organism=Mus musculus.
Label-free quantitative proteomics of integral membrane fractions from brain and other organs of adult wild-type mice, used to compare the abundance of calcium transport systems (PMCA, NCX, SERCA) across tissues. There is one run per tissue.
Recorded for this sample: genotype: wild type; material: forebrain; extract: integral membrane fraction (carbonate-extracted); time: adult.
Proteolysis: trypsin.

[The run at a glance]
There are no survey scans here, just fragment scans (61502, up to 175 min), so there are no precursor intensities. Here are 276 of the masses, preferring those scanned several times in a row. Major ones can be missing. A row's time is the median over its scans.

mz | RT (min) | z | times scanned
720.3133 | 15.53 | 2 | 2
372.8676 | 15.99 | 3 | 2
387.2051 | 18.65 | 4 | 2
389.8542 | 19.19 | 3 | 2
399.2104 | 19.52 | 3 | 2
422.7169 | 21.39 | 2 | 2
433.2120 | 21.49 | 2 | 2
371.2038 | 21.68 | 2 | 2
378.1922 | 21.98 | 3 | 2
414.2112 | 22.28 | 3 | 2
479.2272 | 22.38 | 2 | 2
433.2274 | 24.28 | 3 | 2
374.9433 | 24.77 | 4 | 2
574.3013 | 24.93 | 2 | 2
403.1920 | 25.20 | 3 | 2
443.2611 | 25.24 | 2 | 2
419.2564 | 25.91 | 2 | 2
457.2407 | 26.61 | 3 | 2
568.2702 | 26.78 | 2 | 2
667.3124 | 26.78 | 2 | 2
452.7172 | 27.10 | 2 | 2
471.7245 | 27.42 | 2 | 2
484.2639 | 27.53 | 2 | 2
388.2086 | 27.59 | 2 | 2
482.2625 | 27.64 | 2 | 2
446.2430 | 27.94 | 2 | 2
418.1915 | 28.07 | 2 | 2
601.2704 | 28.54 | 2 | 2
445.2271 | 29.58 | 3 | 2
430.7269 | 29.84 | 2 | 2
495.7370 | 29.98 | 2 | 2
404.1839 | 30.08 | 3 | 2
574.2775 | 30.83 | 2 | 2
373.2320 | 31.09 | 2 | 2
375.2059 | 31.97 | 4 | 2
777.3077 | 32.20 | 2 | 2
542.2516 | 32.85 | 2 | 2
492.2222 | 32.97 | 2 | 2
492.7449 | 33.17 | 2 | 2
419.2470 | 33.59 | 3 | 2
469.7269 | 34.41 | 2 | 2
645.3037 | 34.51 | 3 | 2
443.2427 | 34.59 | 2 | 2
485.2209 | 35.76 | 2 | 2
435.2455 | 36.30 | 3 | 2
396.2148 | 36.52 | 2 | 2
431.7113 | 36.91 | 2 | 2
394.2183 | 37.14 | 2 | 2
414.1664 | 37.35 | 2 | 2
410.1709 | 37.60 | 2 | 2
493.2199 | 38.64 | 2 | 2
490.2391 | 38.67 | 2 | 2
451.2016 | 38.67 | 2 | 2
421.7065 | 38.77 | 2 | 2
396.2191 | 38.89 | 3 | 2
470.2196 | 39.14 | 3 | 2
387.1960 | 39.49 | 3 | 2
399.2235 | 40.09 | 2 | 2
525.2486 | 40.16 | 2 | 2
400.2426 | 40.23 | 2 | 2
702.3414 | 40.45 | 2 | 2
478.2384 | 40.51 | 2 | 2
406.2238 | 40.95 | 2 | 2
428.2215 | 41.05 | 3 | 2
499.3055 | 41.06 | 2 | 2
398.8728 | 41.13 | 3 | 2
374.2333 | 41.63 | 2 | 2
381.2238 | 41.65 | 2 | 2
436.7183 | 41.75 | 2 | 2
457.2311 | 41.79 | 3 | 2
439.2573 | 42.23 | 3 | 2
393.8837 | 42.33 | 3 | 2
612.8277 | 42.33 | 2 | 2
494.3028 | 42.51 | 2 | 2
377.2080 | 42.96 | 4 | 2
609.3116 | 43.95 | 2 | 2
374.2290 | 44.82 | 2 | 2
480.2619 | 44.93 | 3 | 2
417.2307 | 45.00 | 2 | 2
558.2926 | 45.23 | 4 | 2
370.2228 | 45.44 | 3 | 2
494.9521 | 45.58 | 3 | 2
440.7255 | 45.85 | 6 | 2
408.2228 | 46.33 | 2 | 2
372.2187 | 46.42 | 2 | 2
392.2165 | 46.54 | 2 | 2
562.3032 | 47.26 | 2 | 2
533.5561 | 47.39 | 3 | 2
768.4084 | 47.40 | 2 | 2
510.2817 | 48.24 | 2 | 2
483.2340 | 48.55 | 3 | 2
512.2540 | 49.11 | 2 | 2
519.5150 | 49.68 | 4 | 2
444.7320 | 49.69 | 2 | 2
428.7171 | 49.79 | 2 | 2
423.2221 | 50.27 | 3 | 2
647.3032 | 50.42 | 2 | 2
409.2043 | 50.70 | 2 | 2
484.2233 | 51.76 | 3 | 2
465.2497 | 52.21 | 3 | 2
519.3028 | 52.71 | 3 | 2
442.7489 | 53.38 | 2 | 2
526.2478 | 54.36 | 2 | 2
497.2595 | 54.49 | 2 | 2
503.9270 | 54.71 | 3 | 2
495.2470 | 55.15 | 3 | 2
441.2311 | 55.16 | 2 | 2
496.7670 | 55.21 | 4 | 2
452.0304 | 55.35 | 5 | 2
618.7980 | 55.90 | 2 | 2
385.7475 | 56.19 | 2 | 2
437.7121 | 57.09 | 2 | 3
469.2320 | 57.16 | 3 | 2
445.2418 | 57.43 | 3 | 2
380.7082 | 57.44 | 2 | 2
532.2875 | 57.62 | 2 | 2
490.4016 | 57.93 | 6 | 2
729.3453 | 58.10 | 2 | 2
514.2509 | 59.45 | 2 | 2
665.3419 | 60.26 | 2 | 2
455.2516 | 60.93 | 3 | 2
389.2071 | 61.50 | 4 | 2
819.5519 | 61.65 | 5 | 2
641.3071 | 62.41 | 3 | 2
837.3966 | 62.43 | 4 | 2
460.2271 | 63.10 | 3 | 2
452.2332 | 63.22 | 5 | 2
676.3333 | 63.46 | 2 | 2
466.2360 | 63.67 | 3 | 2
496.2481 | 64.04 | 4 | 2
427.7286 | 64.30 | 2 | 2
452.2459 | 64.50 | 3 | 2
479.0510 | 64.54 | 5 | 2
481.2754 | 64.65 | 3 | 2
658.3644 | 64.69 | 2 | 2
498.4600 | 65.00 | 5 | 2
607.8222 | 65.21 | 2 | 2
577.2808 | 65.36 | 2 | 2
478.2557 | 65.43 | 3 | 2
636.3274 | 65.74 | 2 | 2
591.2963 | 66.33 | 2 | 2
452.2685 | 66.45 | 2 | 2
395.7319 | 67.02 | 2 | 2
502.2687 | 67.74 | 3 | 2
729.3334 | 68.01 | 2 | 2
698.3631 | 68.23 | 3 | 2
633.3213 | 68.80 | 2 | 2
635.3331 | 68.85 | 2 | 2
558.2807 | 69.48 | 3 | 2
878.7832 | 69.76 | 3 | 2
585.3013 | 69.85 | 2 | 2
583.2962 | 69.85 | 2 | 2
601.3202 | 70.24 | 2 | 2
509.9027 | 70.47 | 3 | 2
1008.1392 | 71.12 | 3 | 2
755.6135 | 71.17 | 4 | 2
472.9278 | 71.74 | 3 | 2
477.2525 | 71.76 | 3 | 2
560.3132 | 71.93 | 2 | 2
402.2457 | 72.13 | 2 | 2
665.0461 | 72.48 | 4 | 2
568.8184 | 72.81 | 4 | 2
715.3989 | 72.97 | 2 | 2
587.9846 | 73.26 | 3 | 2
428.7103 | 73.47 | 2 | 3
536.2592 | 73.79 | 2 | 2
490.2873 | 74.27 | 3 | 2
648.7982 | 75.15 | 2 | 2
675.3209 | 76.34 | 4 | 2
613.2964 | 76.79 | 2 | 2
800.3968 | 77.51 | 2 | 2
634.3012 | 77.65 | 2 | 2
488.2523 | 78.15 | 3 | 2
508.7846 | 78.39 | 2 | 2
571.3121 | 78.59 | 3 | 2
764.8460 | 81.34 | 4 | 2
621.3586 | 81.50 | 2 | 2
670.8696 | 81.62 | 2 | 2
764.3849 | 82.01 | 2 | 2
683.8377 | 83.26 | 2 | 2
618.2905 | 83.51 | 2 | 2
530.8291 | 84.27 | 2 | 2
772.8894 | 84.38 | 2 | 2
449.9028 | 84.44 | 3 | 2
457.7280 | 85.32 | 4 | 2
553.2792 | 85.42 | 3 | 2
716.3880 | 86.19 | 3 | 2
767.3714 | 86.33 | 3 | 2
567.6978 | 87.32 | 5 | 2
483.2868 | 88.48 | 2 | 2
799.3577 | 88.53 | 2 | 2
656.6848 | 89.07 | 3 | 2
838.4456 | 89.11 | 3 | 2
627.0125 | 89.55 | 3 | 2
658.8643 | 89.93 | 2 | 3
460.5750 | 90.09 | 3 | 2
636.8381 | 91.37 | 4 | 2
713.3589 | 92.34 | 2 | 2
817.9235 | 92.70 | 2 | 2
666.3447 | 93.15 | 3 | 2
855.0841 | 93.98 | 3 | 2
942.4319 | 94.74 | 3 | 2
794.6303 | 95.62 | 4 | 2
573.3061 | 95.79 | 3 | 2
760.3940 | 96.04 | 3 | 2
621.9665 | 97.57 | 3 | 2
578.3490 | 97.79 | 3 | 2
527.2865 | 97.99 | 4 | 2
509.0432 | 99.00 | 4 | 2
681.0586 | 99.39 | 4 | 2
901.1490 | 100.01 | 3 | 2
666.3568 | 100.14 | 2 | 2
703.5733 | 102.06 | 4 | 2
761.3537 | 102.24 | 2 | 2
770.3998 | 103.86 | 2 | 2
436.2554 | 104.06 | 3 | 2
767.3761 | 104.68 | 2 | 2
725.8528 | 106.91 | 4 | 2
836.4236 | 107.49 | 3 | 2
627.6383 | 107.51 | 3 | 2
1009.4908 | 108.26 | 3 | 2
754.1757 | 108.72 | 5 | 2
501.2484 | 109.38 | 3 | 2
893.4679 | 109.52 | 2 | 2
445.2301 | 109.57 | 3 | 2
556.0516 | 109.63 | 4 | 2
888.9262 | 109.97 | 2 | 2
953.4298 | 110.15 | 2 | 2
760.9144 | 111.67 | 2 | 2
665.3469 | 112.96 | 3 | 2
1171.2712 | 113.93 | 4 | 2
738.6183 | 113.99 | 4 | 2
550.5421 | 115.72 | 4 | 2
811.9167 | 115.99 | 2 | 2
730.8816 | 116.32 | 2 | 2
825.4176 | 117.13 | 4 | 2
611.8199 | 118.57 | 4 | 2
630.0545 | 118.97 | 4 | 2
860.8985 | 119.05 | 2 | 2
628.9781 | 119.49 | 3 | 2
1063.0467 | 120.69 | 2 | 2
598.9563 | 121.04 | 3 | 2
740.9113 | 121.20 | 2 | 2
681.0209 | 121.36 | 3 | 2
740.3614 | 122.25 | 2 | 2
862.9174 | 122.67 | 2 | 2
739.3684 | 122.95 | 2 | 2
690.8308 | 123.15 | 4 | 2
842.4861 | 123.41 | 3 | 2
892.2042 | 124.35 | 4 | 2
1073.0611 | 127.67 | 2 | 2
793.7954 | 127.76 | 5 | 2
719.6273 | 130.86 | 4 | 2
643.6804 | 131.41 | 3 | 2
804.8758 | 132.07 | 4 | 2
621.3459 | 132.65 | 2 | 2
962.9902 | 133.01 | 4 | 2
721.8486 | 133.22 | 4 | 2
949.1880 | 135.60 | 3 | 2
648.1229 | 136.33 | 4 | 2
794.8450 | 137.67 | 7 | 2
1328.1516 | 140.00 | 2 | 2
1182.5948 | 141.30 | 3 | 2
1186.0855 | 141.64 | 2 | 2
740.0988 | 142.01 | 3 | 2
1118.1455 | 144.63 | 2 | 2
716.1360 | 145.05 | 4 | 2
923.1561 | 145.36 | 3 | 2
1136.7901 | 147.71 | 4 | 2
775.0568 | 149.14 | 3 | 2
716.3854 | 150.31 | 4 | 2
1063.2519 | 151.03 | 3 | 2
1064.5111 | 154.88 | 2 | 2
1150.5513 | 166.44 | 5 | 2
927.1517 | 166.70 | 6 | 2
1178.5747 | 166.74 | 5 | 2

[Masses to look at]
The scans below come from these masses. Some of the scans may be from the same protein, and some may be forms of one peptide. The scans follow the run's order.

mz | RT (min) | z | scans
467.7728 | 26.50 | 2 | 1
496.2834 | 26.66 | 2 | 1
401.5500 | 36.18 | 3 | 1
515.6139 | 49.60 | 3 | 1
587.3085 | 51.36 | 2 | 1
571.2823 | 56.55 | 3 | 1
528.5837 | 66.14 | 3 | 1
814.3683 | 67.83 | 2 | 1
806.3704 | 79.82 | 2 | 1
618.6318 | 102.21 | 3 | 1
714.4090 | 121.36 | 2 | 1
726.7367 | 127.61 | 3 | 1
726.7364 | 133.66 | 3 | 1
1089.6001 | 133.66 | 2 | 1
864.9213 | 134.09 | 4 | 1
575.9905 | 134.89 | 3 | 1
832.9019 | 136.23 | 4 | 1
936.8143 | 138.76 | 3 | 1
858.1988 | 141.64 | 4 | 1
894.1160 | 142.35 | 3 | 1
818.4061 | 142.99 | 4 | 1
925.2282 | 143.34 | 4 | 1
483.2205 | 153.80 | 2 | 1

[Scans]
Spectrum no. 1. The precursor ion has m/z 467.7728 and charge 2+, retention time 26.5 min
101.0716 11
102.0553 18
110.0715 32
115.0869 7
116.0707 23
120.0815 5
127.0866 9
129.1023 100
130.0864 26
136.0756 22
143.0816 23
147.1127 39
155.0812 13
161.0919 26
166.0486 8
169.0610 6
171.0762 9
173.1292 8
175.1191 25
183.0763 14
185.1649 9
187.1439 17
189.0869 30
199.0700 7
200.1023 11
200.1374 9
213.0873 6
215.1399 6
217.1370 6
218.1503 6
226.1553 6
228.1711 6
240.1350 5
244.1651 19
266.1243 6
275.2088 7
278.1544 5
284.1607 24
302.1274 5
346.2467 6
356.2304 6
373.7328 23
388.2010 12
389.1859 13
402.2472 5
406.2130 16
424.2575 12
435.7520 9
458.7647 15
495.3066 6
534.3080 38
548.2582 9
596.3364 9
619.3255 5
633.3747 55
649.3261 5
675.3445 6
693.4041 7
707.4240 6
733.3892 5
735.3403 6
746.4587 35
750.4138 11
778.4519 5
Annotated peaks: 147.1127 y1, 278.1544 y2, 406.2130 y3, 534.3080 y4, 633.3747 y5, 746.4587 y6, 373.7328 y6 2+, 424.2575 y7 2+, 189.0869 b2, 129.1023 y1-H2O, 130.0864 y1-NH3, 388.2010 y3-H2O, 389.1859 y3-NH3, 171.0762 b2-H2O, 284.1607 b3-H2O, 161.0919 a2, 458.7647 precursor-H2O 2+, 356.2304 int(VKQ), 101.0716 Q immonium
Candidates, best first:
  STIVKQMK: 99%

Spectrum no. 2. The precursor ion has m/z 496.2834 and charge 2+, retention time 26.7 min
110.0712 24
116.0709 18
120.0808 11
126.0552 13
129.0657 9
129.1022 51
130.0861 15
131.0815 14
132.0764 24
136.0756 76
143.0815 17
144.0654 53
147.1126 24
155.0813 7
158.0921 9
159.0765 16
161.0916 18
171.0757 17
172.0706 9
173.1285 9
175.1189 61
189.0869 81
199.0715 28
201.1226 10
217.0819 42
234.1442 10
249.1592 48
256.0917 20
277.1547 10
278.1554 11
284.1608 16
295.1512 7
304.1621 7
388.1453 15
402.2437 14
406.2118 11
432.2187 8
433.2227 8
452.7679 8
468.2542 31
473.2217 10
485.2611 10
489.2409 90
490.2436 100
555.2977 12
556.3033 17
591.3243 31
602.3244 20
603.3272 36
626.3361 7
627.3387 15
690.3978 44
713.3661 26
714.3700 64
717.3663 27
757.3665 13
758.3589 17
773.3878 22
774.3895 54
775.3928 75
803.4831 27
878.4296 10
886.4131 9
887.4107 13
Relative to scan 1, the neutral mass is about 57.02 Da heavier. The peaks in common include scan 1's b2, y1, y2 and y3. Moved by the same mass, divided by the ion's charge: that scan's y4 to 591.3243, y5 to 690.3978, y6 to 803.4831, y6 2+ to 402.2437, y7 2+ to 452.7679.
Annotated peaks: 147.1126 y1, 278.1554 y2, 406.2118 y3, 591.3243 y4, 690.3978 y5, 803.4831 y6, 402.2437 y6 2+, 452.7679 y7 2+, 189.0869 b2, 129.1022 y1-H2O, 130.0861 y1-NH3, 171.0757 b2-H2O, 284.1608 b3-H2O, 161.0916 a2
Candidates, best first:
  STIVK[Carbamidomethyl]QMK: 90%

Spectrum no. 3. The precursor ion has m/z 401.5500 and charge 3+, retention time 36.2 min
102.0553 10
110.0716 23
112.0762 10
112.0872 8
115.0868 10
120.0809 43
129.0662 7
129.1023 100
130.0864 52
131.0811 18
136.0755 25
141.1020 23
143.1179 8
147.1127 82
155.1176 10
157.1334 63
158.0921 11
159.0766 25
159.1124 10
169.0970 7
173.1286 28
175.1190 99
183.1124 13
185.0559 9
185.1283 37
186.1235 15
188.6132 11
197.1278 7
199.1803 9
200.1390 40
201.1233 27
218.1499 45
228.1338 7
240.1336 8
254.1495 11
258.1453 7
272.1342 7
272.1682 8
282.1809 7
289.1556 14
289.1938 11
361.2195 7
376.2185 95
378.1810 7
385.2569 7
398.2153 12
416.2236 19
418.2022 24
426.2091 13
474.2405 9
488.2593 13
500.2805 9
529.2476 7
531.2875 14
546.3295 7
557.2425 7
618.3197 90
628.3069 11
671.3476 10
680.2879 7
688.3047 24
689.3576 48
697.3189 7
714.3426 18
Annotated peaks: 147.1127 y1, 218.1499 y2, 376.2185 y4, 188.6132 y4 2+, 546.3295 y6, 488.2593 y9 2+, 228.1338 b2, 714.3426 b6, 129.1023 y1-H2O, 130.0864 y1-NH3, 201.1233 y2-NH3, 697.3189 b6-NH3, 200.1390 a2, 385.2569 a3, 240.1336 int(GIS-H2O), 258.1453 int(GIS), 102.0553 E immonium
Candidates, best first:
  NLK[Carbamidomethyl]EDGISAAK: 25%
  NLKED[Carbamidomethyl]GISAAK: 25%
  NLKE[Carbamidomethyl]DGISAAK: 20%
Positional isomers that this scan does not fully resolve.

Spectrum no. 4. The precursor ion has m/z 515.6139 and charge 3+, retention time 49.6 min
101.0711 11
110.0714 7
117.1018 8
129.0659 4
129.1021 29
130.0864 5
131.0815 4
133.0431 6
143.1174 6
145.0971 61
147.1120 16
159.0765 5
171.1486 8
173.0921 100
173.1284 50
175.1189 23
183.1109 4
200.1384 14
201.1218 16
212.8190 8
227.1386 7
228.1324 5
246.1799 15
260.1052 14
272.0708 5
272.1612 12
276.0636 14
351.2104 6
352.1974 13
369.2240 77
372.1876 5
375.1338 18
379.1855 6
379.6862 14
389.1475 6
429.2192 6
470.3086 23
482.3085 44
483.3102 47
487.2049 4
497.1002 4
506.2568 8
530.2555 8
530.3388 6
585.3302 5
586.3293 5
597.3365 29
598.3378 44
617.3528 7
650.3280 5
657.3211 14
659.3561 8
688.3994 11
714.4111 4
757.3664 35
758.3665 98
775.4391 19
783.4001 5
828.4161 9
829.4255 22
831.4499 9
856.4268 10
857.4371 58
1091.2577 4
Annotated peaks: 147.1120 y1, 246.1799 y2, 617.3528 y5, 688.3994 y6, 775.4391 y7, 659.3561 y12 2+, 228.1324 b2, 657.3211 b6, 857.4371 b8, 429.2192 b8 2+, 650.3280 b12 2+, 129.1021 y1-H2O, 130.0864 y1-NH3, 200.1384 a2
Candidates, best first:
  NLKEDGISAAK[Carbamidomethyl]DVK: 35%
  NLKEDGISAAKD[Carbamidomethyl]VK: 35%
Positional isomers that this scan does not fully resolve.

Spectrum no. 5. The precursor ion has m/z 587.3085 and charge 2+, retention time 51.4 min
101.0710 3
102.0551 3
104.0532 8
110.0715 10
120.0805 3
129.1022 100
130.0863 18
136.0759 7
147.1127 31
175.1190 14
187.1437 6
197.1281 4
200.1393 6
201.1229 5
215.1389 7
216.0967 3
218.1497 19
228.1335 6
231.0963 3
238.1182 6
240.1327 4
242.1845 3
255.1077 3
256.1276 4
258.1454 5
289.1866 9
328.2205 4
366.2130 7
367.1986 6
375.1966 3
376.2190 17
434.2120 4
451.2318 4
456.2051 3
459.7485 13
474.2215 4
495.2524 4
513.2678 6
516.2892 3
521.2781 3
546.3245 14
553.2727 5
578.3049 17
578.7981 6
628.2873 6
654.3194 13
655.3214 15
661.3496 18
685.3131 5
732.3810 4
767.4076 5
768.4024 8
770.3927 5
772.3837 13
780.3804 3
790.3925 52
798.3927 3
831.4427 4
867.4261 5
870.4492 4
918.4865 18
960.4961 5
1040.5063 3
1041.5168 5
Annotated peaks: 147.1127 y1, 218.1497 y2, 289.1866 y3, 376.2190 y4, 546.3245 y6, 661.3496 y7, 790.3925 y8, 918.4865 y9, 459.7485 y9 2+, 516.2892 y10 2+, 256.1276 b2, 513.2678 b4, 628.2873 b5, 685.3131 b6, 798.3927 b7, 129.1022 y1-H2O, 130.0863 y1-NH3, 200.1393 y2-H2O, 201.1229 y2-NH3, 772.3837 y8-H2O, 451.2318 y9-NH3 2+, 238.1182 b2-H2O, 366.2130 b3-H2O, 367.1986 b3-NH3, 495.2524 b4-H2O, 780.3804 b7-H2O, 867.4261 b8-H2O, 434.2120 b8-H2O 2+, 228.1335 a2, 578.3049 precursor-H2O 2+, 578.7981 precursor-NH3 2+, 240.1327 int(KE-H2O), 242.1845 int(LK), 258.1454 int(KE), 102.0551 E immonium
Candidates, best first:
  [Formyl]-NLKEDGISAAK: 90%

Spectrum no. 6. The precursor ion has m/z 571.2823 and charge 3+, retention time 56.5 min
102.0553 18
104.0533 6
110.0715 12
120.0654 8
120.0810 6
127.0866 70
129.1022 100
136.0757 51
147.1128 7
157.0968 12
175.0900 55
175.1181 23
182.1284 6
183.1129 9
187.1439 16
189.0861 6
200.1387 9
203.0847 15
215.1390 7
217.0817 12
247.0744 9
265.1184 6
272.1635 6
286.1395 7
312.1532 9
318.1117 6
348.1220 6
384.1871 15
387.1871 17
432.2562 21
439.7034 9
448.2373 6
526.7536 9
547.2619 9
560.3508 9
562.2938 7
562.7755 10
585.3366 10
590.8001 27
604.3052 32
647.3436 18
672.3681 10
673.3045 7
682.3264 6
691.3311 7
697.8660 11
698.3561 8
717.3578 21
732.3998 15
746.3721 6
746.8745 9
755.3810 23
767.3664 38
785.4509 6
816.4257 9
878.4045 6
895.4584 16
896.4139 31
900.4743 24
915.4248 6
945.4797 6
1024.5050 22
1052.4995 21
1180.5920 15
Annotated peaks: 147.1128 y1, 432.2562 y3, 560.3508 y4, 732.3998 y6, 895.4584 y7, 448.2373 y7 2+, 1024.5050 y8, 562.2938 y9 2+, 1180.5920 y10, 590.8001 y10 2+, 647.3436 y11 2+, 697.8660 y12 2+, 755.3810 y13 2+, 203.0847 b2, 318.1117 b3, 129.1022 y1-H2O, 272.1635 y4-NH3 2+, 746.3721 y13-H2O 2+, 175.0900 a2, 286.1395 int(GVE), 348.1220 int(MDT), 387.1871 int(DTLG), 102.0553 E immonium, 104.0533 M immonium, 136.0757 Y immonium, 746.8745 y13-H2O 2+ iso1
Candidates, best first:
  AMDTLGVEYGDKERK: 99%

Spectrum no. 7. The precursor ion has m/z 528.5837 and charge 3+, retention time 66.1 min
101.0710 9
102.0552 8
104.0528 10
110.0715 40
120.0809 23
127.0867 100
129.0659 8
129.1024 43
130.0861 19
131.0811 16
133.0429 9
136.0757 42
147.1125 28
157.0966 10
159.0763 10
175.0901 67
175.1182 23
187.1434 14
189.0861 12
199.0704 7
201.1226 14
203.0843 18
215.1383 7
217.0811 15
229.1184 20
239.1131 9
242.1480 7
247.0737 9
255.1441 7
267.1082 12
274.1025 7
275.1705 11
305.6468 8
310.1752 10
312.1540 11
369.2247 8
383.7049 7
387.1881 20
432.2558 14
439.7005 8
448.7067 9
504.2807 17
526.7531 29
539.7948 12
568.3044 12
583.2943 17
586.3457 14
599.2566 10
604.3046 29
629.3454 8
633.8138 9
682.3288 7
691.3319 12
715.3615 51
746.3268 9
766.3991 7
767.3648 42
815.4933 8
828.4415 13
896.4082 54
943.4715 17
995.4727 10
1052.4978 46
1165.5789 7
Relative to scan 6, this peptide measures about 128.10 Da lighter. The peaks in common include that scan's b2. Shifted by that mass: scan 6's y4 to 432.2558 (y3 here), y6 to 604.3046 (y5 here), y7 to 767.3648 (y6 here), y8 to 896.4082 (y7 here), y10 to 1052.4978 (y9 here).
Annotated peaks: 175.1182 y1, 432.2558 y3, 604.3046 y5, 767.3648 y6, 896.4082 y7, 448.7067 y7 2+, 995.4727 y8, 1052.4978 y9, 526.7531 y9 2+, 1165.5789 y10, 583.2943 y10 2+, 633.8138 y11 2+, 691.3319 y12 2+, 203.0843 b2, 439.7005 y7-H2O 2+, 682.3288 y12-H2O 2+, 175.0901 a2, 387.1881 int(DTLG), 102.0552 E immonium, 104.0528 M immonium, 136.0757 Y immonium
Candidates, best first:
  AMDTLGVEYGDKER: 99%

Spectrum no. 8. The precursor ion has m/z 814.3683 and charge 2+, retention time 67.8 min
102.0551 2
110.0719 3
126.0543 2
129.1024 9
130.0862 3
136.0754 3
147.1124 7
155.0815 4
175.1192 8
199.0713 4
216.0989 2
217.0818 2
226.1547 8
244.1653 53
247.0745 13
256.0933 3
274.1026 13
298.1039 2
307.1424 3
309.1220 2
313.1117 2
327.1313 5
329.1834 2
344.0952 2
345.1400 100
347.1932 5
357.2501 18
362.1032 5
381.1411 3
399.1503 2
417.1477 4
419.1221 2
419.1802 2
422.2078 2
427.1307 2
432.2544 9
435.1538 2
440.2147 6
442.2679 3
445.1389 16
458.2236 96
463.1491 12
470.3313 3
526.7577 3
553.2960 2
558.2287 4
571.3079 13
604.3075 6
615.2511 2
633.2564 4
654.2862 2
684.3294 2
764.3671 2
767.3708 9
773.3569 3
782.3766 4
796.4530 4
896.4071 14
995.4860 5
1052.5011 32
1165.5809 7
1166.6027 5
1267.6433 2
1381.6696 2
Relative to scan 7, this peptide measures about 43.99 Da heavier. Shared peaks include scan 7's y3, y5, y6, y7, y8, y9, y9 2+ and y10. Moved by the same mass: scan 7's b2 to 247.0745.
Annotated peaks: 175.1192 y1, 432.2544 y3, 604.3075 y5, 767.3708 y6, 896.4071 y7, 995.4860 y8, 1052.5011 y9, 526.7577 y9 2+, 1165.5809 y10, 1381.6696 y12, 247.0745 b2, 362.1032 b3, 463.1491 b4, 633.2564 b6, 298.1039 b3-CH4SO, 344.0952 b3-H2O, 399.1503 b4-CH4SO, 445.1389 b4-H2O, 558.2287 b5-H2O, 615.2511 b6-H2O, 654.2862 b12-NH3 2+, 435.1538 a4, 102.0551 E immonium, 136.0754 Y immonium
Candidates, best first:
  [Formyl]-AM[Oxidation]DTLGVEYGDKER: 85%

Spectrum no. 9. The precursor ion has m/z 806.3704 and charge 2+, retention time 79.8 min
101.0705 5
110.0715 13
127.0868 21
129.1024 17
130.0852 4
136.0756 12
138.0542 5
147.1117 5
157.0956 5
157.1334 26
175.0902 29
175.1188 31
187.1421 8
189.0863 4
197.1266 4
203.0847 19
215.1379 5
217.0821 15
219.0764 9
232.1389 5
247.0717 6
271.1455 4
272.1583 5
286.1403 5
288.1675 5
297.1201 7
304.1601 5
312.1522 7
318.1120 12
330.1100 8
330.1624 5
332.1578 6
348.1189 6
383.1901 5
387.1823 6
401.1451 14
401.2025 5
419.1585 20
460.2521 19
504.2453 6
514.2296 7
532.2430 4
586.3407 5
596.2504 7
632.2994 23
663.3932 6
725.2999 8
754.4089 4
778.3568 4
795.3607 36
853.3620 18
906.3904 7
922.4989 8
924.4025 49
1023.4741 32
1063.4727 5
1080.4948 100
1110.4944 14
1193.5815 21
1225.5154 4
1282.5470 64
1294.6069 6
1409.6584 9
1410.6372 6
Against scan 7, the neutral mass is about 28.00 Da heavier. Recurring here: that scan's b2 and y1. Moved by the same mass: scan 7's y3 to 460.2521, y5 to 632.2994, y6 to 795.3607, y7 to 924.4025, y8 to 1023.4741.
Annotated peaks: 175.1188 y1, 304.1601 y2, 460.2521 y3, 632.2994 y5, 795.3607 y6, 924.4025 y7, 1023.4741 y8, 1080.4948 y9, 1193.5815 y10, 1409.6584 y12, 203.0847 b2, 318.1120 b3, 419.1585 b4, 532.2430 b5, 906.3904 y7-H2O, 1063.4727 y9-NH3, 401.1451 b4-H2O, 514.2296 b5-H2O, 175.0902 a2, 504.2453 a5, 129.1024 int(GV-CO), 157.0956 int(GV), 187.1421 int(TL-CO), 189.0863 int(DT-CO), 197.1266 int(TL-H2O), 215.1379 int(TL), 217.0821 int(DT), 272.1583 int(TLG), 286.1403 int(K[Formyl]E), 136.0756 Y immonium
Candidates, best first:
  AMDTLGVEYGDK[Formyl]ER: 90%

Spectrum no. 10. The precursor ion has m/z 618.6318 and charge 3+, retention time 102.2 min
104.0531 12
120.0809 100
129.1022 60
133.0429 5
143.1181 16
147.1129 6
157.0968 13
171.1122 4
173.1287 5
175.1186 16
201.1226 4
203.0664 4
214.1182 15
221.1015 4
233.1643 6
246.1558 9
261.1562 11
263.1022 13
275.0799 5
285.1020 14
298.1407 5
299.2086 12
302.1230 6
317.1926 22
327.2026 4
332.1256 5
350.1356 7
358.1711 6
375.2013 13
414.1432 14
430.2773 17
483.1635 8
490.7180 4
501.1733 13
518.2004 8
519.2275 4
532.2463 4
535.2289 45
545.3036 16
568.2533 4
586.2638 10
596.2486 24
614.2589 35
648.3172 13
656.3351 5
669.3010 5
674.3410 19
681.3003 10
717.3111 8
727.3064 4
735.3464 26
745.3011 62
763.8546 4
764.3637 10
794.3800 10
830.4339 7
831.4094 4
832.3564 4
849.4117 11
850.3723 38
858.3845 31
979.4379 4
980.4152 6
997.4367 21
Annotated peaks: 147.1129 y1, 261.1562 y2, 375.2013 y3, 535.2289 y4, 648.3172 y5, 735.3464 y6, 850.3723 y7, 997.4367 y8, 285.1020 b2, 414.1432 b3, 501.1733 b4, 614.2589 b5, 129.1022 y1-H2O, 358.1711 y3-NH3, 518.2004 y4-NH3, 832.3564 y7-H2O, 979.4379 y8-H2O, 980.4152 y8-NH3, 490.7180 y8-NH3 2+, 221.1015 b2-CH4SO, 483.1635 b4-H2O, 596.2486 b5-H2O, 586.2638 a5, 173.1287 int(SL-CO), 201.1226 int(SL), 203.0664 int(DS), 263.1022 int(FD), 275.0799 int(C[Carbamidomethyl]N), 332.1256 int(FDS-H2O), 350.1356 int(FDS), 104.0531 M immonium, 120.0809 F immonium, 133.0429 C(cam) immonium
Candidates, best first:
  M[Oxidation]HESLKLFDSIC[Carbamidomethyl]NNK at M+2: 95%

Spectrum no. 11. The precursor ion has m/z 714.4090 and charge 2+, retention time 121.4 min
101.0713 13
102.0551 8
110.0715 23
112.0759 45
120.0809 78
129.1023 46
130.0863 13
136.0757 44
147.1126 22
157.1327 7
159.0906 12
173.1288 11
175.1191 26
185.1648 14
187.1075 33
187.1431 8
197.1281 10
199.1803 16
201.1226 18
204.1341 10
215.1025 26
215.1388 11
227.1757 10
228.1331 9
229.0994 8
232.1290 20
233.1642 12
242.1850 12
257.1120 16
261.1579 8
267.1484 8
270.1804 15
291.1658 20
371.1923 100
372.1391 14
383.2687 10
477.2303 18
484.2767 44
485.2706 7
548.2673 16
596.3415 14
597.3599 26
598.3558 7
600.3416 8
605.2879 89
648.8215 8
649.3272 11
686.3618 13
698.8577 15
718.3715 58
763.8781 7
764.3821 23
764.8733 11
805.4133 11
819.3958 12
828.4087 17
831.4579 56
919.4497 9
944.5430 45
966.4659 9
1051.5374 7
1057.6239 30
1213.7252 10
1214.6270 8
Annotated peaks: 147.1126 y1, 204.1341 y2, 291.1658 y3, 477.2303 y5, 548.2673 y6, 605.2879 y7, 718.3715 y8, 831.4579 y9, 944.5430 y10, 1057.6239 y11, 1213.7252 y12, 215.1025 b2, 371.1923 b3, 484.2767 b4, 597.3599 b5, 129.1023 y1-H2O, 130.0863 y1-NH3, 598.3558 y12-H2O 2+, 187.1075 a2, 199.1803 int(LL-CO), 227.1757 int(LL), 242.1850 int(K[Formyl]L-CO), 270.1804 int(K[Formyl]L), 102.0551 E immonium
Candidates, best first:
  DVK[Formyl]LLLLGAGESGK: 90%

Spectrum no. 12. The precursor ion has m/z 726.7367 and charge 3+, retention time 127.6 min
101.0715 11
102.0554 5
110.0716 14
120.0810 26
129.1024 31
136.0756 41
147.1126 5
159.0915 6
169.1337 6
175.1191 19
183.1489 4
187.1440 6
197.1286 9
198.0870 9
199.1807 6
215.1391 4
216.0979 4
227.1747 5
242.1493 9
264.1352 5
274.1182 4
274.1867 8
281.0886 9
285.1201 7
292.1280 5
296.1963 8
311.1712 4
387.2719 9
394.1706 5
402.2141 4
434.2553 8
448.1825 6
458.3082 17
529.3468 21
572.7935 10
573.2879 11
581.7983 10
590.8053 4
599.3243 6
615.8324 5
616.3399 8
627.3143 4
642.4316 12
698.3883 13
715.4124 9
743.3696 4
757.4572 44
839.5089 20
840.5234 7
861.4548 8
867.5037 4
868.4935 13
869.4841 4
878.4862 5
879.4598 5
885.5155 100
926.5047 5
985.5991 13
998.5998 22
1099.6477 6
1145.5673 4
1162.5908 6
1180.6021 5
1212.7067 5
Annotated peaks: 175.1191 y1, 274.1867 y2, 387.2719 y3, 458.3082 y4, 529.3468 y5, 642.4316 y6, 757.4572 y7, 885.5155 y8, 998.5998 y9, 1099.6477 y10, 292.1280 b2, 616.3399 b5, 715.4124 b6, 878.4862 b7, 1180.6021 b10, 590.8053 b10 2+, 867.5037 y8-H2O, 868.4935 y8-NH3, 434.2553 y8-H2O 2+, 274.1182 b2-H2O, 402.2141 b3-H2O, 599.3243 b5-NH3, 698.3883 b6-NH3, 861.4548 b7-NH3, 1162.5908 b10-H2O, 581.7983 b10-H2O 2+, 101.0715 a1, 264.1352 a2, 169.1337 int(PV-CO), 187.1440 int(TI-CO), 197.1286 int(PV), 198.0870 int(NT-H2O), 215.1391 int(TI), 216.0979 int(NT), 242.1493 int(IQ), 296.1963 int(PVV), 136.0756 Y immonium
Candidates, best first:
  QYKPVVYSNTIQS[Formyl]LAAIVR: 90%

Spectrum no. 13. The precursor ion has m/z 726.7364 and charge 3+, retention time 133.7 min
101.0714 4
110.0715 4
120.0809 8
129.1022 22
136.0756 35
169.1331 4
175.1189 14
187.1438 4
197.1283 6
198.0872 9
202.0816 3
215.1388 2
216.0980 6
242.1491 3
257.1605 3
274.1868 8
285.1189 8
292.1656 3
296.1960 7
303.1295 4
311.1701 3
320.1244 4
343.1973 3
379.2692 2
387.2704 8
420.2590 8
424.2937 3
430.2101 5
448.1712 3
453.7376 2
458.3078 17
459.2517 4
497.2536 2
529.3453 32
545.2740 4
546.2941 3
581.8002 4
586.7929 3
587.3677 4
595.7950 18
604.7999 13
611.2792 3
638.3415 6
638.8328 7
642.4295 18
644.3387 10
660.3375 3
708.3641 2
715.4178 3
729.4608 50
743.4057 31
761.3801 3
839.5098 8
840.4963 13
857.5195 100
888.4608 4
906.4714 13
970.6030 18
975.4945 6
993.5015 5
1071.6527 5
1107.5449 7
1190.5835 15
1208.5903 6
The same precursor as scan 12, but 6 min later. A modification may sit on another residue here, which would move the fragments between the two sites. The peaks in common include scan 12's y1, y2, y3, y4, y5 and y6.
Annotated peaks: 175.1189 y1, 274.1868 y2, 387.2704 y3, 458.3078 y4, 529.3453 y5, 642.4295 y6, 729.4608 y7, 857.5195 y8, 970.6030 y9, 1071.6527 y10, 320.1244 b2, 545.2740 b4, 644.3387 b5, 743.4057 b6, 906.4714 b7, 453.7376 b7 2+, 993.5015 b8, 497.2536 b8 2+, 1107.5449 b9, 1208.5903 b10, 604.7999 b10 2+, 257.1605 y2-NH3, 839.5098 y8-H2O, 840.4963 y8-NH3, 420.2590 y8-H2O 2+, 430.2101 b3-H2O, 216.0980 b3-NH3 2+, 888.4608 b7-H2O, 975.4945 b8-H2O, 1190.5835 b10-H2O, 595.7950 b10-H2O 2+, 715.4178 a6, 169.1331 int(PV-CO), 187.1438 int(TI-CO), 197.1283 int(PV), 202.0816 int(SN), 215.1388 int(TI), 242.1491 int(IQ), 285.1189 int(SNT-H2O), 292.1656 int(YK), 296.1960 int(PVV), 303.1295 int(SNT), 343.1973 int(TIQ), 424.2937 int(KPVV), 546.2941 int(PVVYS), 660.3375 int(PVVYSN), 101.0714 Q immonium, 136.0756 Y immonium
Candidates, best first:
  [Formyl]-QYKPVVYSNTIQSLAAIVR: 90%

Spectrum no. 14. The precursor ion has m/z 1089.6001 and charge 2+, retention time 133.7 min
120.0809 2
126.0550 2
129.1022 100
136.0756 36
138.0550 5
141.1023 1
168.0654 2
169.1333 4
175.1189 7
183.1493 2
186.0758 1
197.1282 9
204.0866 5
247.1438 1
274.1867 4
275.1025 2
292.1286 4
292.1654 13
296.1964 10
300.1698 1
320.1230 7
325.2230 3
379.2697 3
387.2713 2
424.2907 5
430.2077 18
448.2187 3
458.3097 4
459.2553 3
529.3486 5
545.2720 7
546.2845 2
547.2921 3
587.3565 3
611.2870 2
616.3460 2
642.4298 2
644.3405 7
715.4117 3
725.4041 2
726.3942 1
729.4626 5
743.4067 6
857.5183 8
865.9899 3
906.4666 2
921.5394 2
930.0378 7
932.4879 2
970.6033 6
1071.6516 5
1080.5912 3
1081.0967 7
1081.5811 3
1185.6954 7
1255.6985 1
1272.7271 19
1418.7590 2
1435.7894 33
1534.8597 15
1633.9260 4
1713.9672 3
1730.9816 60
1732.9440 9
The same neutral mass as scan 13, in a different charge state and at about the same time. Recurring here: that scan's y3, y4, y5, y6, y7, y8, y9 and y10.
Annotated peaks: 175.1189 y1, 274.1867 y2, 387.2713 y3, 458.3097 y4, 529.3486 y5, 642.4298 y6, 729.4626 y7, 857.5183 y8, 970.6033 y9, 1071.6516 y10, 1185.6954 y11, 1272.7271 y12, 1435.7894 y13, 1534.8597 y14, 1633.9260 y15, 1730.9816 y16, 865.9899 y16 2+, 930.0378 y17 2+, 320.1230 b2, 448.2187 b3, 545.2720 b4, 644.3405 b5, 743.4067 b6, 906.4666 b7, 1255.6985 y12-NH3, 1418.7590 y13-NH3, 1713.9672 y16-NH3, 430.2077 b3-H2O, 725.4041 b6-H2O, 292.1286 a2, 616.3460 a5, 715.4117 a6, 1080.5912 precursor-H2O 2+, 169.1333 int(PV-CO), 197.1282 int(PV), 292.1654 int(YK), 296.1964 int(PVV), 325.2230 int(KPV), 424.2907 int(KPVV), 136.0756 Y immonium, 1081.0967 precursor-H2O 2+ iso1
Candidates, best first:
  [Formyl]-QYKPVVYSNTIQSLAAIVR: 80%
  QYK[Formyl]PVVYSNTIQSLAAIVR: 5%
Positional isomers that this scan does not fully resolve.

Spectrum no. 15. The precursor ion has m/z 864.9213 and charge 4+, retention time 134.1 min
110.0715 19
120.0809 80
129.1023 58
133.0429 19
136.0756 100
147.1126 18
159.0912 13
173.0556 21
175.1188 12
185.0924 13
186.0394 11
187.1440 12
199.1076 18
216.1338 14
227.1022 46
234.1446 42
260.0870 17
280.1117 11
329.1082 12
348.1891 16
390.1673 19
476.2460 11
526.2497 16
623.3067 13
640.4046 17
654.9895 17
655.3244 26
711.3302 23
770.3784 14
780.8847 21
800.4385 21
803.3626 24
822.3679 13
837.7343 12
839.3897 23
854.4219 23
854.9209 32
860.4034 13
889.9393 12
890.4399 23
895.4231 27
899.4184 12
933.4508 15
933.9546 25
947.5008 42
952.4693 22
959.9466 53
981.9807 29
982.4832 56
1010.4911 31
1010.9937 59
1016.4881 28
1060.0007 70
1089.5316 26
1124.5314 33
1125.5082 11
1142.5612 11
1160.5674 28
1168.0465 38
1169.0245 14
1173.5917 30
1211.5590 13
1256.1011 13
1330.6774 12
Annotated peaks: 147.1126 y1, 234.1446 y2, 526.2497 y4, 711.3302 y6, 839.3897 y7, 952.4693 y8, 1089.5316 y9, 1160.5674 y10, 1330.6774 y12, 780.8847 y14 2+, 854.4219 y15 2+, 889.9393 y16 2+, 933.4508 y17 2+, 981.9807 y18 2+, 654.9895 y18 3+, 1010.4911 y19 2+, 216.1338 b2, 640.4046 b6, 800.4385 b7, 947.5008 b8, 1173.5917 b10, 129.1023 y1-H2O, 822.3679 y7-NH3, 199.1076 b2-NH3, 185.0924 int(SP), 227.1022 int(PE), 390.1673 int(PEY), 110.0715 H immonium, 120.0809 F immonium, 133.0429 C(cam) immonium, 136.0756 Y immonium, 655.3244 y18 3+ iso1, 854.9209 y15 2+ iso1, 890.4399 y16 2+ iso1, 933.9546 y17 2+ iso1, 982.4832 y18 2+ iso1, 1010.9937 y19 2+ iso1
Candidates, best first:
  KSPLTIC[Carbamidomethyl]FPEYTGPSAFTEAVAHIQGQYESK: 99%

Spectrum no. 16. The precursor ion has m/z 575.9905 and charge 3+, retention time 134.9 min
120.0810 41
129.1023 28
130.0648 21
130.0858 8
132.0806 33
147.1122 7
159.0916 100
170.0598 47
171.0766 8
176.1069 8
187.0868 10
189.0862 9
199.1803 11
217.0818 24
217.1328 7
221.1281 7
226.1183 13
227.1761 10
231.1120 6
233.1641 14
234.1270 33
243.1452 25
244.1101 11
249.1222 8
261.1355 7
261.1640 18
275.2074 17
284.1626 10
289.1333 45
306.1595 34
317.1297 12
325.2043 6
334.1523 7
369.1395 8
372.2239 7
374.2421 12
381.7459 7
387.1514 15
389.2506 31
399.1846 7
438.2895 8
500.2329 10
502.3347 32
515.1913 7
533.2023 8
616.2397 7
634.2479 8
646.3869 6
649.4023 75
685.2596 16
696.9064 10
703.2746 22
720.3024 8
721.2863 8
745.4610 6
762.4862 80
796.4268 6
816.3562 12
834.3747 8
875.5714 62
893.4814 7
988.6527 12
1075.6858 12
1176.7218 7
Annotated peaks: 147.1122 y1, 275.2074 y2, 389.2506 y3, 502.3347 y4, 649.4023 y5, 325.2043 y5 2+, 762.4862 y6, 381.7459 y6 2+, 875.5714 y7, 438.2895 y7 2+, 988.6527 y8, 1075.6858 y9, 1176.7218 y10, 646.3869 y11 2+, 696.9064 y12 2+, 334.1523 b2, 129.1023 y1-H2O, 130.0858 y1-NH3, 372.2239 y3-NH3, 745.4610 y6-NH3, 720.3024 b6-H2O, 306.1595 a2, 171.0766 int(TS-H2O), 189.0862 int(TS), 199.1803 int(II-CO), 217.0818 int(TD), 221.1281 int(FT-CO), 227.1761 int(II), 231.1120 int(FT-H2O), 243.1452 int(NK), 249.1222 int(FT), 374.2421 int(ILF), 120.0810 F immonium, 159.0916 W immonium
Candidates, best first:
  WFTDTSIILFLNKK: 99%

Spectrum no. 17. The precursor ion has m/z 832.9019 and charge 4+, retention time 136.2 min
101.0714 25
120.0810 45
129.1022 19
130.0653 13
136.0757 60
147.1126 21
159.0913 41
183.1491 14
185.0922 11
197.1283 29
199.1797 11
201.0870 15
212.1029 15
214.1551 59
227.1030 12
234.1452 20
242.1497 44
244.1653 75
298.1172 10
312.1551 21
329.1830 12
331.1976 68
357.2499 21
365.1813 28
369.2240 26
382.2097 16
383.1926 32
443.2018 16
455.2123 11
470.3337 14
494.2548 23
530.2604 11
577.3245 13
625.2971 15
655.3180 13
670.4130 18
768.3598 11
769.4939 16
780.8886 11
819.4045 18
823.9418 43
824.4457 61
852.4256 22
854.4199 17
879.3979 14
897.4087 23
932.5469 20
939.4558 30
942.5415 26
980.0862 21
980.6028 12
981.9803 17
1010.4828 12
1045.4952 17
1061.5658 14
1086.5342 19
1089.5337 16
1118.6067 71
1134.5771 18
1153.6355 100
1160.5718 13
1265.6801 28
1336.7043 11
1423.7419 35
Against scan 15, this peptide measures about 128.08 Da lighter. The peaks in common include scan 15's y1, y2, y9, y10, y14 2+, y15 2+, y18 2+ and y19 2+. Moved by the same mass: that scan's b8 to 819.4045 (b7 here), b10 to 1045.4952 (b9 here).
Annotated peaks: 147.1126 y1, 234.1452 y2, 1089.5337 y9, 1160.5718 y10, 780.8886 y14 2+, 854.4199 y15 2+, 981.9803 y18 2+, 1010.4828 y19 2+, 185.0922 b2, 819.4045 b7, 1045.4952 b9, 129.1022 y1-H2O, 101.0714 Q immonium, 120.0810 F immonium, 136.0757 Y immonium
Candidates, best first:
  SPLTIC[Carbamidomethyl]FPEYTGPSAFTEAVAHIQGQYESK: 90%
Probable co-eluting peptide: QWQPDIEWAEQFSGAVMYPSK (3+, m/z 833.06): 331.1976 y3, 443.2018 b3, 625.2971 y5, 852.4256 y8, 897.4087 b7, 939.4558 y9, 1086.5342 y10

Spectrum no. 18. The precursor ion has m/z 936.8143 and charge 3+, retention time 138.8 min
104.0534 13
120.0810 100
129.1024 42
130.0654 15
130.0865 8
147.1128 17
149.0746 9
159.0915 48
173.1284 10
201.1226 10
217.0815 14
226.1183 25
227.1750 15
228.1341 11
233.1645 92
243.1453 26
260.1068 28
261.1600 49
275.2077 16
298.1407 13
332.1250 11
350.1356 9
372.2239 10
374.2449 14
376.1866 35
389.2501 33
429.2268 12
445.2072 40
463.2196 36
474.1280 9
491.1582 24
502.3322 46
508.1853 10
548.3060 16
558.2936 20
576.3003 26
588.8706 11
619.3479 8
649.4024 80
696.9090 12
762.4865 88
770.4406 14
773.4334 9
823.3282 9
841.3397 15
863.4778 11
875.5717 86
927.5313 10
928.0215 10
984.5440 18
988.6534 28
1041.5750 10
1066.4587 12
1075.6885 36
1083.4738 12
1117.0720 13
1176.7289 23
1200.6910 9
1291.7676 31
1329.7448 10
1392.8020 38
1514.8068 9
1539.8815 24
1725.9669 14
Compared with scan 16, the neutral mass is about 1082.47 Da heavier. Recurring here: scan 16's y4, y5, y6, y7, y8, y9, y10 and y12 2+.
Annotated peaks: 147.1128 y1, 275.2077 y2, 389.2501 y3, 502.3322 y4, 649.4024 y5, 762.4865 y6, 875.5717 y7, 988.6534 y8, 1075.6885 y9, 1176.7289 y10, 588.8706 y10 2+, 1291.7676 y11, 1392.8020 y12, 696.9090 y12 2+, 1539.8815 y13, 770.4406 y13 2+, 1725.9669 y14, 863.4778 y14 2+, 927.5313 y15 2+, 984.5440 y16 2+, 1041.5750 y17 2+, 1117.0720 y18 2+, 261.1600 b2, 376.1866 b3, 463.2196 b4, 576.3003 b5, 841.3397 b7, 1083.4738 b9, 129.1024 y1-H2O, 130.0865 y1-NH3, 372.2239 y3-NH3, 243.1453 b2-H2O, 445.2072 b4-H2O, 558.2936 b5-H2O, 823.3282 b7-H2O, 1066.4587 b9-NH3, 233.1645 a2, 548.3060 a5, 173.1284 int(SI-CO), 201.1226 int(SI), 217.0815 int(TD), 227.1750 int(II), 228.1341 int(LN), 332.1250 int(FDS-H2O), 350.1356 int(FDS), 374.2449 int(ILF), 429.2268 int(NKW), 508.1853 int(C[Trioxidation]NNK), 120.0810 F immonium, 159.0915 W immonium
Candidates, best first:
  LFDSIC[Trioxidation]NNKWFTDTSIILFLNKK: 90%

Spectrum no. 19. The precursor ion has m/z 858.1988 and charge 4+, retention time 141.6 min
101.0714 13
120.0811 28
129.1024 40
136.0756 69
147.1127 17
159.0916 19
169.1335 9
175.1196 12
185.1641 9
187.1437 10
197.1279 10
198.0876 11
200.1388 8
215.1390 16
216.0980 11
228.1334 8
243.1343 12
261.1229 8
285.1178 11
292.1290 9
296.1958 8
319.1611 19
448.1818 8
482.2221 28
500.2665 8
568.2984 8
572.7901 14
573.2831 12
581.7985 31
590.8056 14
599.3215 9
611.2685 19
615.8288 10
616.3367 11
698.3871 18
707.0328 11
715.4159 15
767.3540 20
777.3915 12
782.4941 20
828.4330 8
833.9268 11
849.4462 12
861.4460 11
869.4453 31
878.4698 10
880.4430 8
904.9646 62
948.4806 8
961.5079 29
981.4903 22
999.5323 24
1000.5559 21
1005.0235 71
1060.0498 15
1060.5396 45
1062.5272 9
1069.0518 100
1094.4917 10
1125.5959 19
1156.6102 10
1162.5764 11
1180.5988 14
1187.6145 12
Compared with scan 12, this peptide measures about 1251.58 Da heavier. The peaks in common include scan 12's b2, b6, b7, b10 and b10 2+.
Annotated peaks: 147.1127 y1, 319.1611 y3, 482.2221 y4, 611.2685 y5, 767.3540 y7, 880.4430 y8, 981.4903 y9, 777.3915 y14 2+, 833.9268 y15 2+, 869.4453 y16 2+, 904.9646 y17 2+, 961.5079 y18 2+, 1005.0235 y19 2+, 1069.0518 y20 2+, 1125.5959 y21 2+, 292.1290 b2, 715.4159 b6, 878.4698 b7, 1180.5988 b10, 590.8056 b10 2+, 129.1024 y1-H2O, 1060.0498 y20-H2O 2+, 1060.5396 y20-NH3 2+, 599.3215 b5-NH3, 698.3871 b6-NH3, 861.4460 b7-NH3, 948.4806 b8-NH3, 1062.5272 b9-NH3, 581.7985 b10-H2O 2+, 101.0714 a1, 169.1335 int(PV-CO), 187.1437 int(TI-CO), 197.1279 int(PV), 198.0876 int(NT-H2O), 215.1390 int(TI), 216.0980 int(NT), 296.1958 int(PVV), 136.0756 Y immonium
Candidates, best first:
  QYKPVVYSNTIQSLAAIVRAMDTLGVEYGDK: 99%

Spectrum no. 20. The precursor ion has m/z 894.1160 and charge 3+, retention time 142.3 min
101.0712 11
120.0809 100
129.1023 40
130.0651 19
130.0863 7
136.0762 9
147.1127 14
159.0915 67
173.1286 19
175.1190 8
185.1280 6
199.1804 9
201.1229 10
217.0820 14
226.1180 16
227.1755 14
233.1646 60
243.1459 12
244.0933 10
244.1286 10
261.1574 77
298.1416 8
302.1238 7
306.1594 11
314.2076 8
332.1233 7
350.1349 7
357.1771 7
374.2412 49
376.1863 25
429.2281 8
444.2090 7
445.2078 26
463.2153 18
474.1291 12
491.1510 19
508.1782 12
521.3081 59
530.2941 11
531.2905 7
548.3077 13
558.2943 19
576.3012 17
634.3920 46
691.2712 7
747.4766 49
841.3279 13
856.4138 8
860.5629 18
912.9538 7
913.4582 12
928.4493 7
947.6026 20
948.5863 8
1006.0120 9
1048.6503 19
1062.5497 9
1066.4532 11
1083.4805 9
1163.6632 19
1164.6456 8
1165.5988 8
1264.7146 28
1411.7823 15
Annotated peaks: 147.1127 y1, 374.2412 y3, 521.3081 y4, 634.3920 y5, 747.4766 y6, 860.5629 y7, 947.6026 y8, 1048.6503 y9, 1163.6632 y10, 1264.7146 y11, 1411.7823 y12, 261.1574 b2, 376.1863 b3, 463.2153 b4, 576.3012 b5, 841.3279 b7, 1083.4805 b9, 129.1023 y1-H2O, 130.0863 y1-NH3, 244.1286 y2-NH3, 243.1459 b2-H2O, 445.2078 b4-H2O, 558.2943 b5-H2O, 1066.4532 b9-NH3, 233.1646 a2, 548.3077 a5, 173.1286 int(SI-CO), 199.1804 int(II-CO), 201.1229 int(SI), 217.0820 int(TD), 227.1755 int(II), 314.2076 int(SII), 332.1233 int(FDS-H2O), 350.1349 int(FDS), 508.1782 int(C[Trioxidation]NNK), 120.0809 F immonium, 159.0915 W immonium
Candidates, best first:
  LFDSIC[Trioxidation]NNKWFTDTSIILFLNK: 45%

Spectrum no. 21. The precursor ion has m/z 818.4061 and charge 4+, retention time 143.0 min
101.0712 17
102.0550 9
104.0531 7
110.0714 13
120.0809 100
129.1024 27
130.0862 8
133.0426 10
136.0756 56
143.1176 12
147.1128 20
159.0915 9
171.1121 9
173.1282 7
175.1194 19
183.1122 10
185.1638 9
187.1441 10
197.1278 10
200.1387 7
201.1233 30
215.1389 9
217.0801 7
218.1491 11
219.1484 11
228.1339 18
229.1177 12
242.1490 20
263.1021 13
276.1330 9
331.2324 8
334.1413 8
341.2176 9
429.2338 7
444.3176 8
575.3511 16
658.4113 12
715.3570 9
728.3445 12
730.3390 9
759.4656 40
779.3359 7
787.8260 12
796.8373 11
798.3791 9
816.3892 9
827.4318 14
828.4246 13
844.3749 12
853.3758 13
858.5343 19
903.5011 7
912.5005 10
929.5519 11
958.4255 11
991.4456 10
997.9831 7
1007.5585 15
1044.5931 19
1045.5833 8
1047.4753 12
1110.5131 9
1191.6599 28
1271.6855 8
Annotated peaks: 147.1128 y1, 218.1491 y2, 331.2324 y3, 444.3176 y4, 658.4113 y6, 759.4656 y7, 858.5343 y8, 1044.5931 y10, 1191.6599 y11, 229.1177 b2, 816.3892 b7, 796.8373 b14 2+, 853.3758 b15 2+, 129.1024 y1-H2O, 130.0862 y1-NH3, 200.1387 y2-H2O, 798.3791 b7-H2O, 787.8260 b14-H2O 2+, 844.3749 b15-H2O 2+, 102.0550 a1, 201.1233 a2, 143.1176 int(AV-CO), 171.1121 int(AV), 217.0801 int(TD), 228.1339 int(NI), 242.1490 int(IQ), 263.1021 int(FD), 276.1330 int(QF), 334.1413 int(FDA), 429.2338 int(TDVI), 101.0712 Q immonium, 110.0714 H immonium, 120.0809 F immonium, 133.0426 C(cam) immonium, 136.0756 Y immonium
Candidates, best first:
  EVYSHVTC[Carbamidomethyl]ATDTNNIQFVFDAVTDVIIAK: 99%

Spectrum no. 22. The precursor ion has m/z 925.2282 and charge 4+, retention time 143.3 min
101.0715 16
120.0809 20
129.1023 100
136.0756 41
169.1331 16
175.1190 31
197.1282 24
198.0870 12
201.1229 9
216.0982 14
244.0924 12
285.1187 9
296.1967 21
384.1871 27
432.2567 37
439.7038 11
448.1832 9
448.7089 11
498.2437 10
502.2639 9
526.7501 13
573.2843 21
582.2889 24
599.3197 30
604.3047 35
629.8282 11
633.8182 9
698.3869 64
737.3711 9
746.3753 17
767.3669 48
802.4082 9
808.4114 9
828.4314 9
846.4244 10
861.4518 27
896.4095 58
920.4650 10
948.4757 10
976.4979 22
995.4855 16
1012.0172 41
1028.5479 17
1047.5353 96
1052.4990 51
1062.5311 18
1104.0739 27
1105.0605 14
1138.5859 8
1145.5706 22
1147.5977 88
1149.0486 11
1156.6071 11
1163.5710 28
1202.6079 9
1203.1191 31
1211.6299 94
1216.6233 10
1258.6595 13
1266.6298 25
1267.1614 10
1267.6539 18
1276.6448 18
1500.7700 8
Compared with scan 7, the neutral mass is about 2114.15 Da heavier. The peaks in common include scan 7's y5, y6, y7, y7 2+, y8, y9, y9 2+ and y11 2+.
Annotated peaks: 175.1190 y1, 432.2567 y3, 604.3047 y5, 767.3669 y6, 384.1871 y6 2+, 896.4095 y7, 448.7089 y7 2+, 995.4855 y8, 498.2437 y8 2+, 1052.4990 y9, 526.7501 y9 2+, 1266.6298 y11, 633.8182 y11 2+, 976.4979 y17 2+, 1012.0172 y18 2+, 1047.5353 y19 2+, 1104.0739 y20 2+, 1147.5977 y21 2+, 1211.6299 y22 2+, 1500.7700 y27 2+, 599.3197 b5, 698.3869 b6, 861.4518 b7, 948.4757 b8, 1062.5311 b9, 1163.5710 b10, 582.2889 b10 2+, 1276.6448 b11, 746.3753 b13 2+, 1216.6233 b22 2+, 1267.1614 b23 2+, 439.7038 y7-H2O 2+, 1138.5859 y21-H2O 2+, 1202.6079 y22-H2O 2+, 1203.1191 y22-NH3 2+, 1145.5706 b10-H2O, 573.2843 b10-H2O 2+, 1258.6595 b11-H2O, 629.8282 b11-H2O 2+, 737.3711 b13-H2O 2+, 169.1331 int(PV-CO), 197.1282 int(PV), 198.0870 int(NT-H2O), 201.1229 int(SL), 216.0982 int(NT), 296.1967 int(PVV), 101.0715 Q immonium, 136.0756 Y immonium, 1267.6539 b23 2+ iso1
Candidates, best first:
  [Gln->pyro-Glu]-QYKPVVYSNTIQSLAAIVRAMDTLGVEYGDKER: 99%

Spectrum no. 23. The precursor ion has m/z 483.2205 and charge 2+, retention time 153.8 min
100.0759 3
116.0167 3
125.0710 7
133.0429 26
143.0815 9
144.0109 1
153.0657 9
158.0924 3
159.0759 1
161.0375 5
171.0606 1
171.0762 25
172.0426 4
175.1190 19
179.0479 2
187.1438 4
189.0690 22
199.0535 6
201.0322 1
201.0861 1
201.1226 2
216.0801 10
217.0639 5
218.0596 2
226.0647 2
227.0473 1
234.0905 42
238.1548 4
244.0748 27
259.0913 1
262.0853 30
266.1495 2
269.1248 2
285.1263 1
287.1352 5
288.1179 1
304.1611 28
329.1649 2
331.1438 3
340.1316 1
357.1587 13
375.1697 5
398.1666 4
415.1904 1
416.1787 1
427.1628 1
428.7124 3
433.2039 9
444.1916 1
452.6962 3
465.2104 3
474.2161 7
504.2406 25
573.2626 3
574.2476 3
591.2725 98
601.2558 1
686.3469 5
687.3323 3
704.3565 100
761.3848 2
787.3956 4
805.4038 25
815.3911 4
Annotated peaks: 175.1190 y1, 304.1611 y2, 433.2039 y3, 504.2406 y4, 591.2725 y5, 704.3565 y6, 805.4038 y7, 262.0853 b2, 375.1697 b3, 158.0924 y1-NH3, 287.1352 y2-NH3, 415.1904 y3-H2O, 416.1787 y3-NH3, 573.2626 y5-H2O, 574.2476 y5-NH3, 686.3469 y6-H2O, 687.3323 y6-NH3, 787.3956 y7-H2O, 244.0748 b2-H2O, 357.1587 b3-H2O, 444.1916 b4-H2O, 133.0429 a1, 234.0905 a2, 474.2161 precursor-H2O 2+, 159.0759 int(SA), 201.0861 int(AE), 201.1226 int(LS), 259.0913 int(EE), 288.1179 int(SAE)
Candidates, best first:
  C[Carbamidomethyl]TLSAEER: 99%

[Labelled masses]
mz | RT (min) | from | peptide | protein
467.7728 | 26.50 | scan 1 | STIVKQMK | Gnao1 (or a close relative)
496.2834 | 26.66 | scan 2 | STIVK[Carbamidomethyl]QMK | Gnao1 (or a close relative)
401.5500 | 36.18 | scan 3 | NLK[Carbamidomethyl]EDGISAAK (only a guess) | Gnao1, if the peptide is right
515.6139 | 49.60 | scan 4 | NLKEDGISAAK[Carbamidomethyl]DVK (only a guess) | Gnao1, if the peptide is right
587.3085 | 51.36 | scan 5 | [Formyl]-NLKEDGISAAK | Gnao1
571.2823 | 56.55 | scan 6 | AMDTLGVEYGDKERK | Gnao1
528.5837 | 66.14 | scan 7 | AMDTLGVEYGDKER | Gnao1
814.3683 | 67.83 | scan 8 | [Formyl]-AM[Oxidation]DTLGVEYGDKER | Gnao1
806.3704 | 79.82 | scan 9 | AMDTLGVEYGDK[Formyl]ER | Gnao1
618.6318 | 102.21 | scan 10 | M[Oxidation]HESLKLFDSIC[Carbamidomethyl]NNK at M+2 | a variant or close relative of Gnao1
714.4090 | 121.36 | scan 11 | DVK[Formyl]LLLLGAGESGK | Gnao1
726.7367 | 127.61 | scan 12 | QYKPVVYSNTIQS[Formyl]LAAIVR | Gnao1
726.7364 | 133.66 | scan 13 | [Formyl]-QYKPVVYSNTIQSLAAIVR | Gnao1
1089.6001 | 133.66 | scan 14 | [Formyl]-QYKPVVYSNTIQSLAAIVR (site uncertain) | Gnao1
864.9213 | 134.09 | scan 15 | KSPLTIC[Carbamidomethyl]FPEYTGPSAFTEAVAHIQGQYESK | a variant or close relative of Gnao1
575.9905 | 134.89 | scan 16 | WFTDTSIILFLNKK | a variant or close relative of Gnao1
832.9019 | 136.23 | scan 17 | SPLTIC[Carbamidomethyl]FPEYTGPSAFTEAVAHIQGQYESK | a variant or close relative of Gnao1
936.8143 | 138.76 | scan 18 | LFDSIC[Trioxidation]NNKWFTDTSIILFLNKK | a variant or close relative of Gnao1
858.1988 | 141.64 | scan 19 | QYKPVVYSNTIQSLAAIVRAMDTLGVEYGDK | Gnao1
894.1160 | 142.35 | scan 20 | LFDSIC[Trioxidation]NNKWFTDTSIILFLNK (only a guess) | a variant or close relative of Gnao1, if the peptide is right
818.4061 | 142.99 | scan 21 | EVYSHVTC[Carbamidomethyl]ATDTNNIQFVFDAVTDVIIAK | a variant or close relative of Gnao1
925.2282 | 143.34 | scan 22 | [Gln->pyro-Glu]-QYKPVVYSNTIQSLAAIVRAMDTLGVEYGDKER | Gnao1
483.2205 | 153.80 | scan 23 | C[Carbamidomethyl]TLSAEER | Gnao1

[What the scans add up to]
- Scans 1, 2, 5, 6, 7, 8, 9, 10, 11, 12, 13, 14, 15, 16, 17, 18, 19, 21, 22 and 23: 15 peptides of Guanine nucleotide-binding protein G(o) subunit alpha (Gnao1, P18872) or of its close relatives. Scans 3, 4 and 20 may belong here too.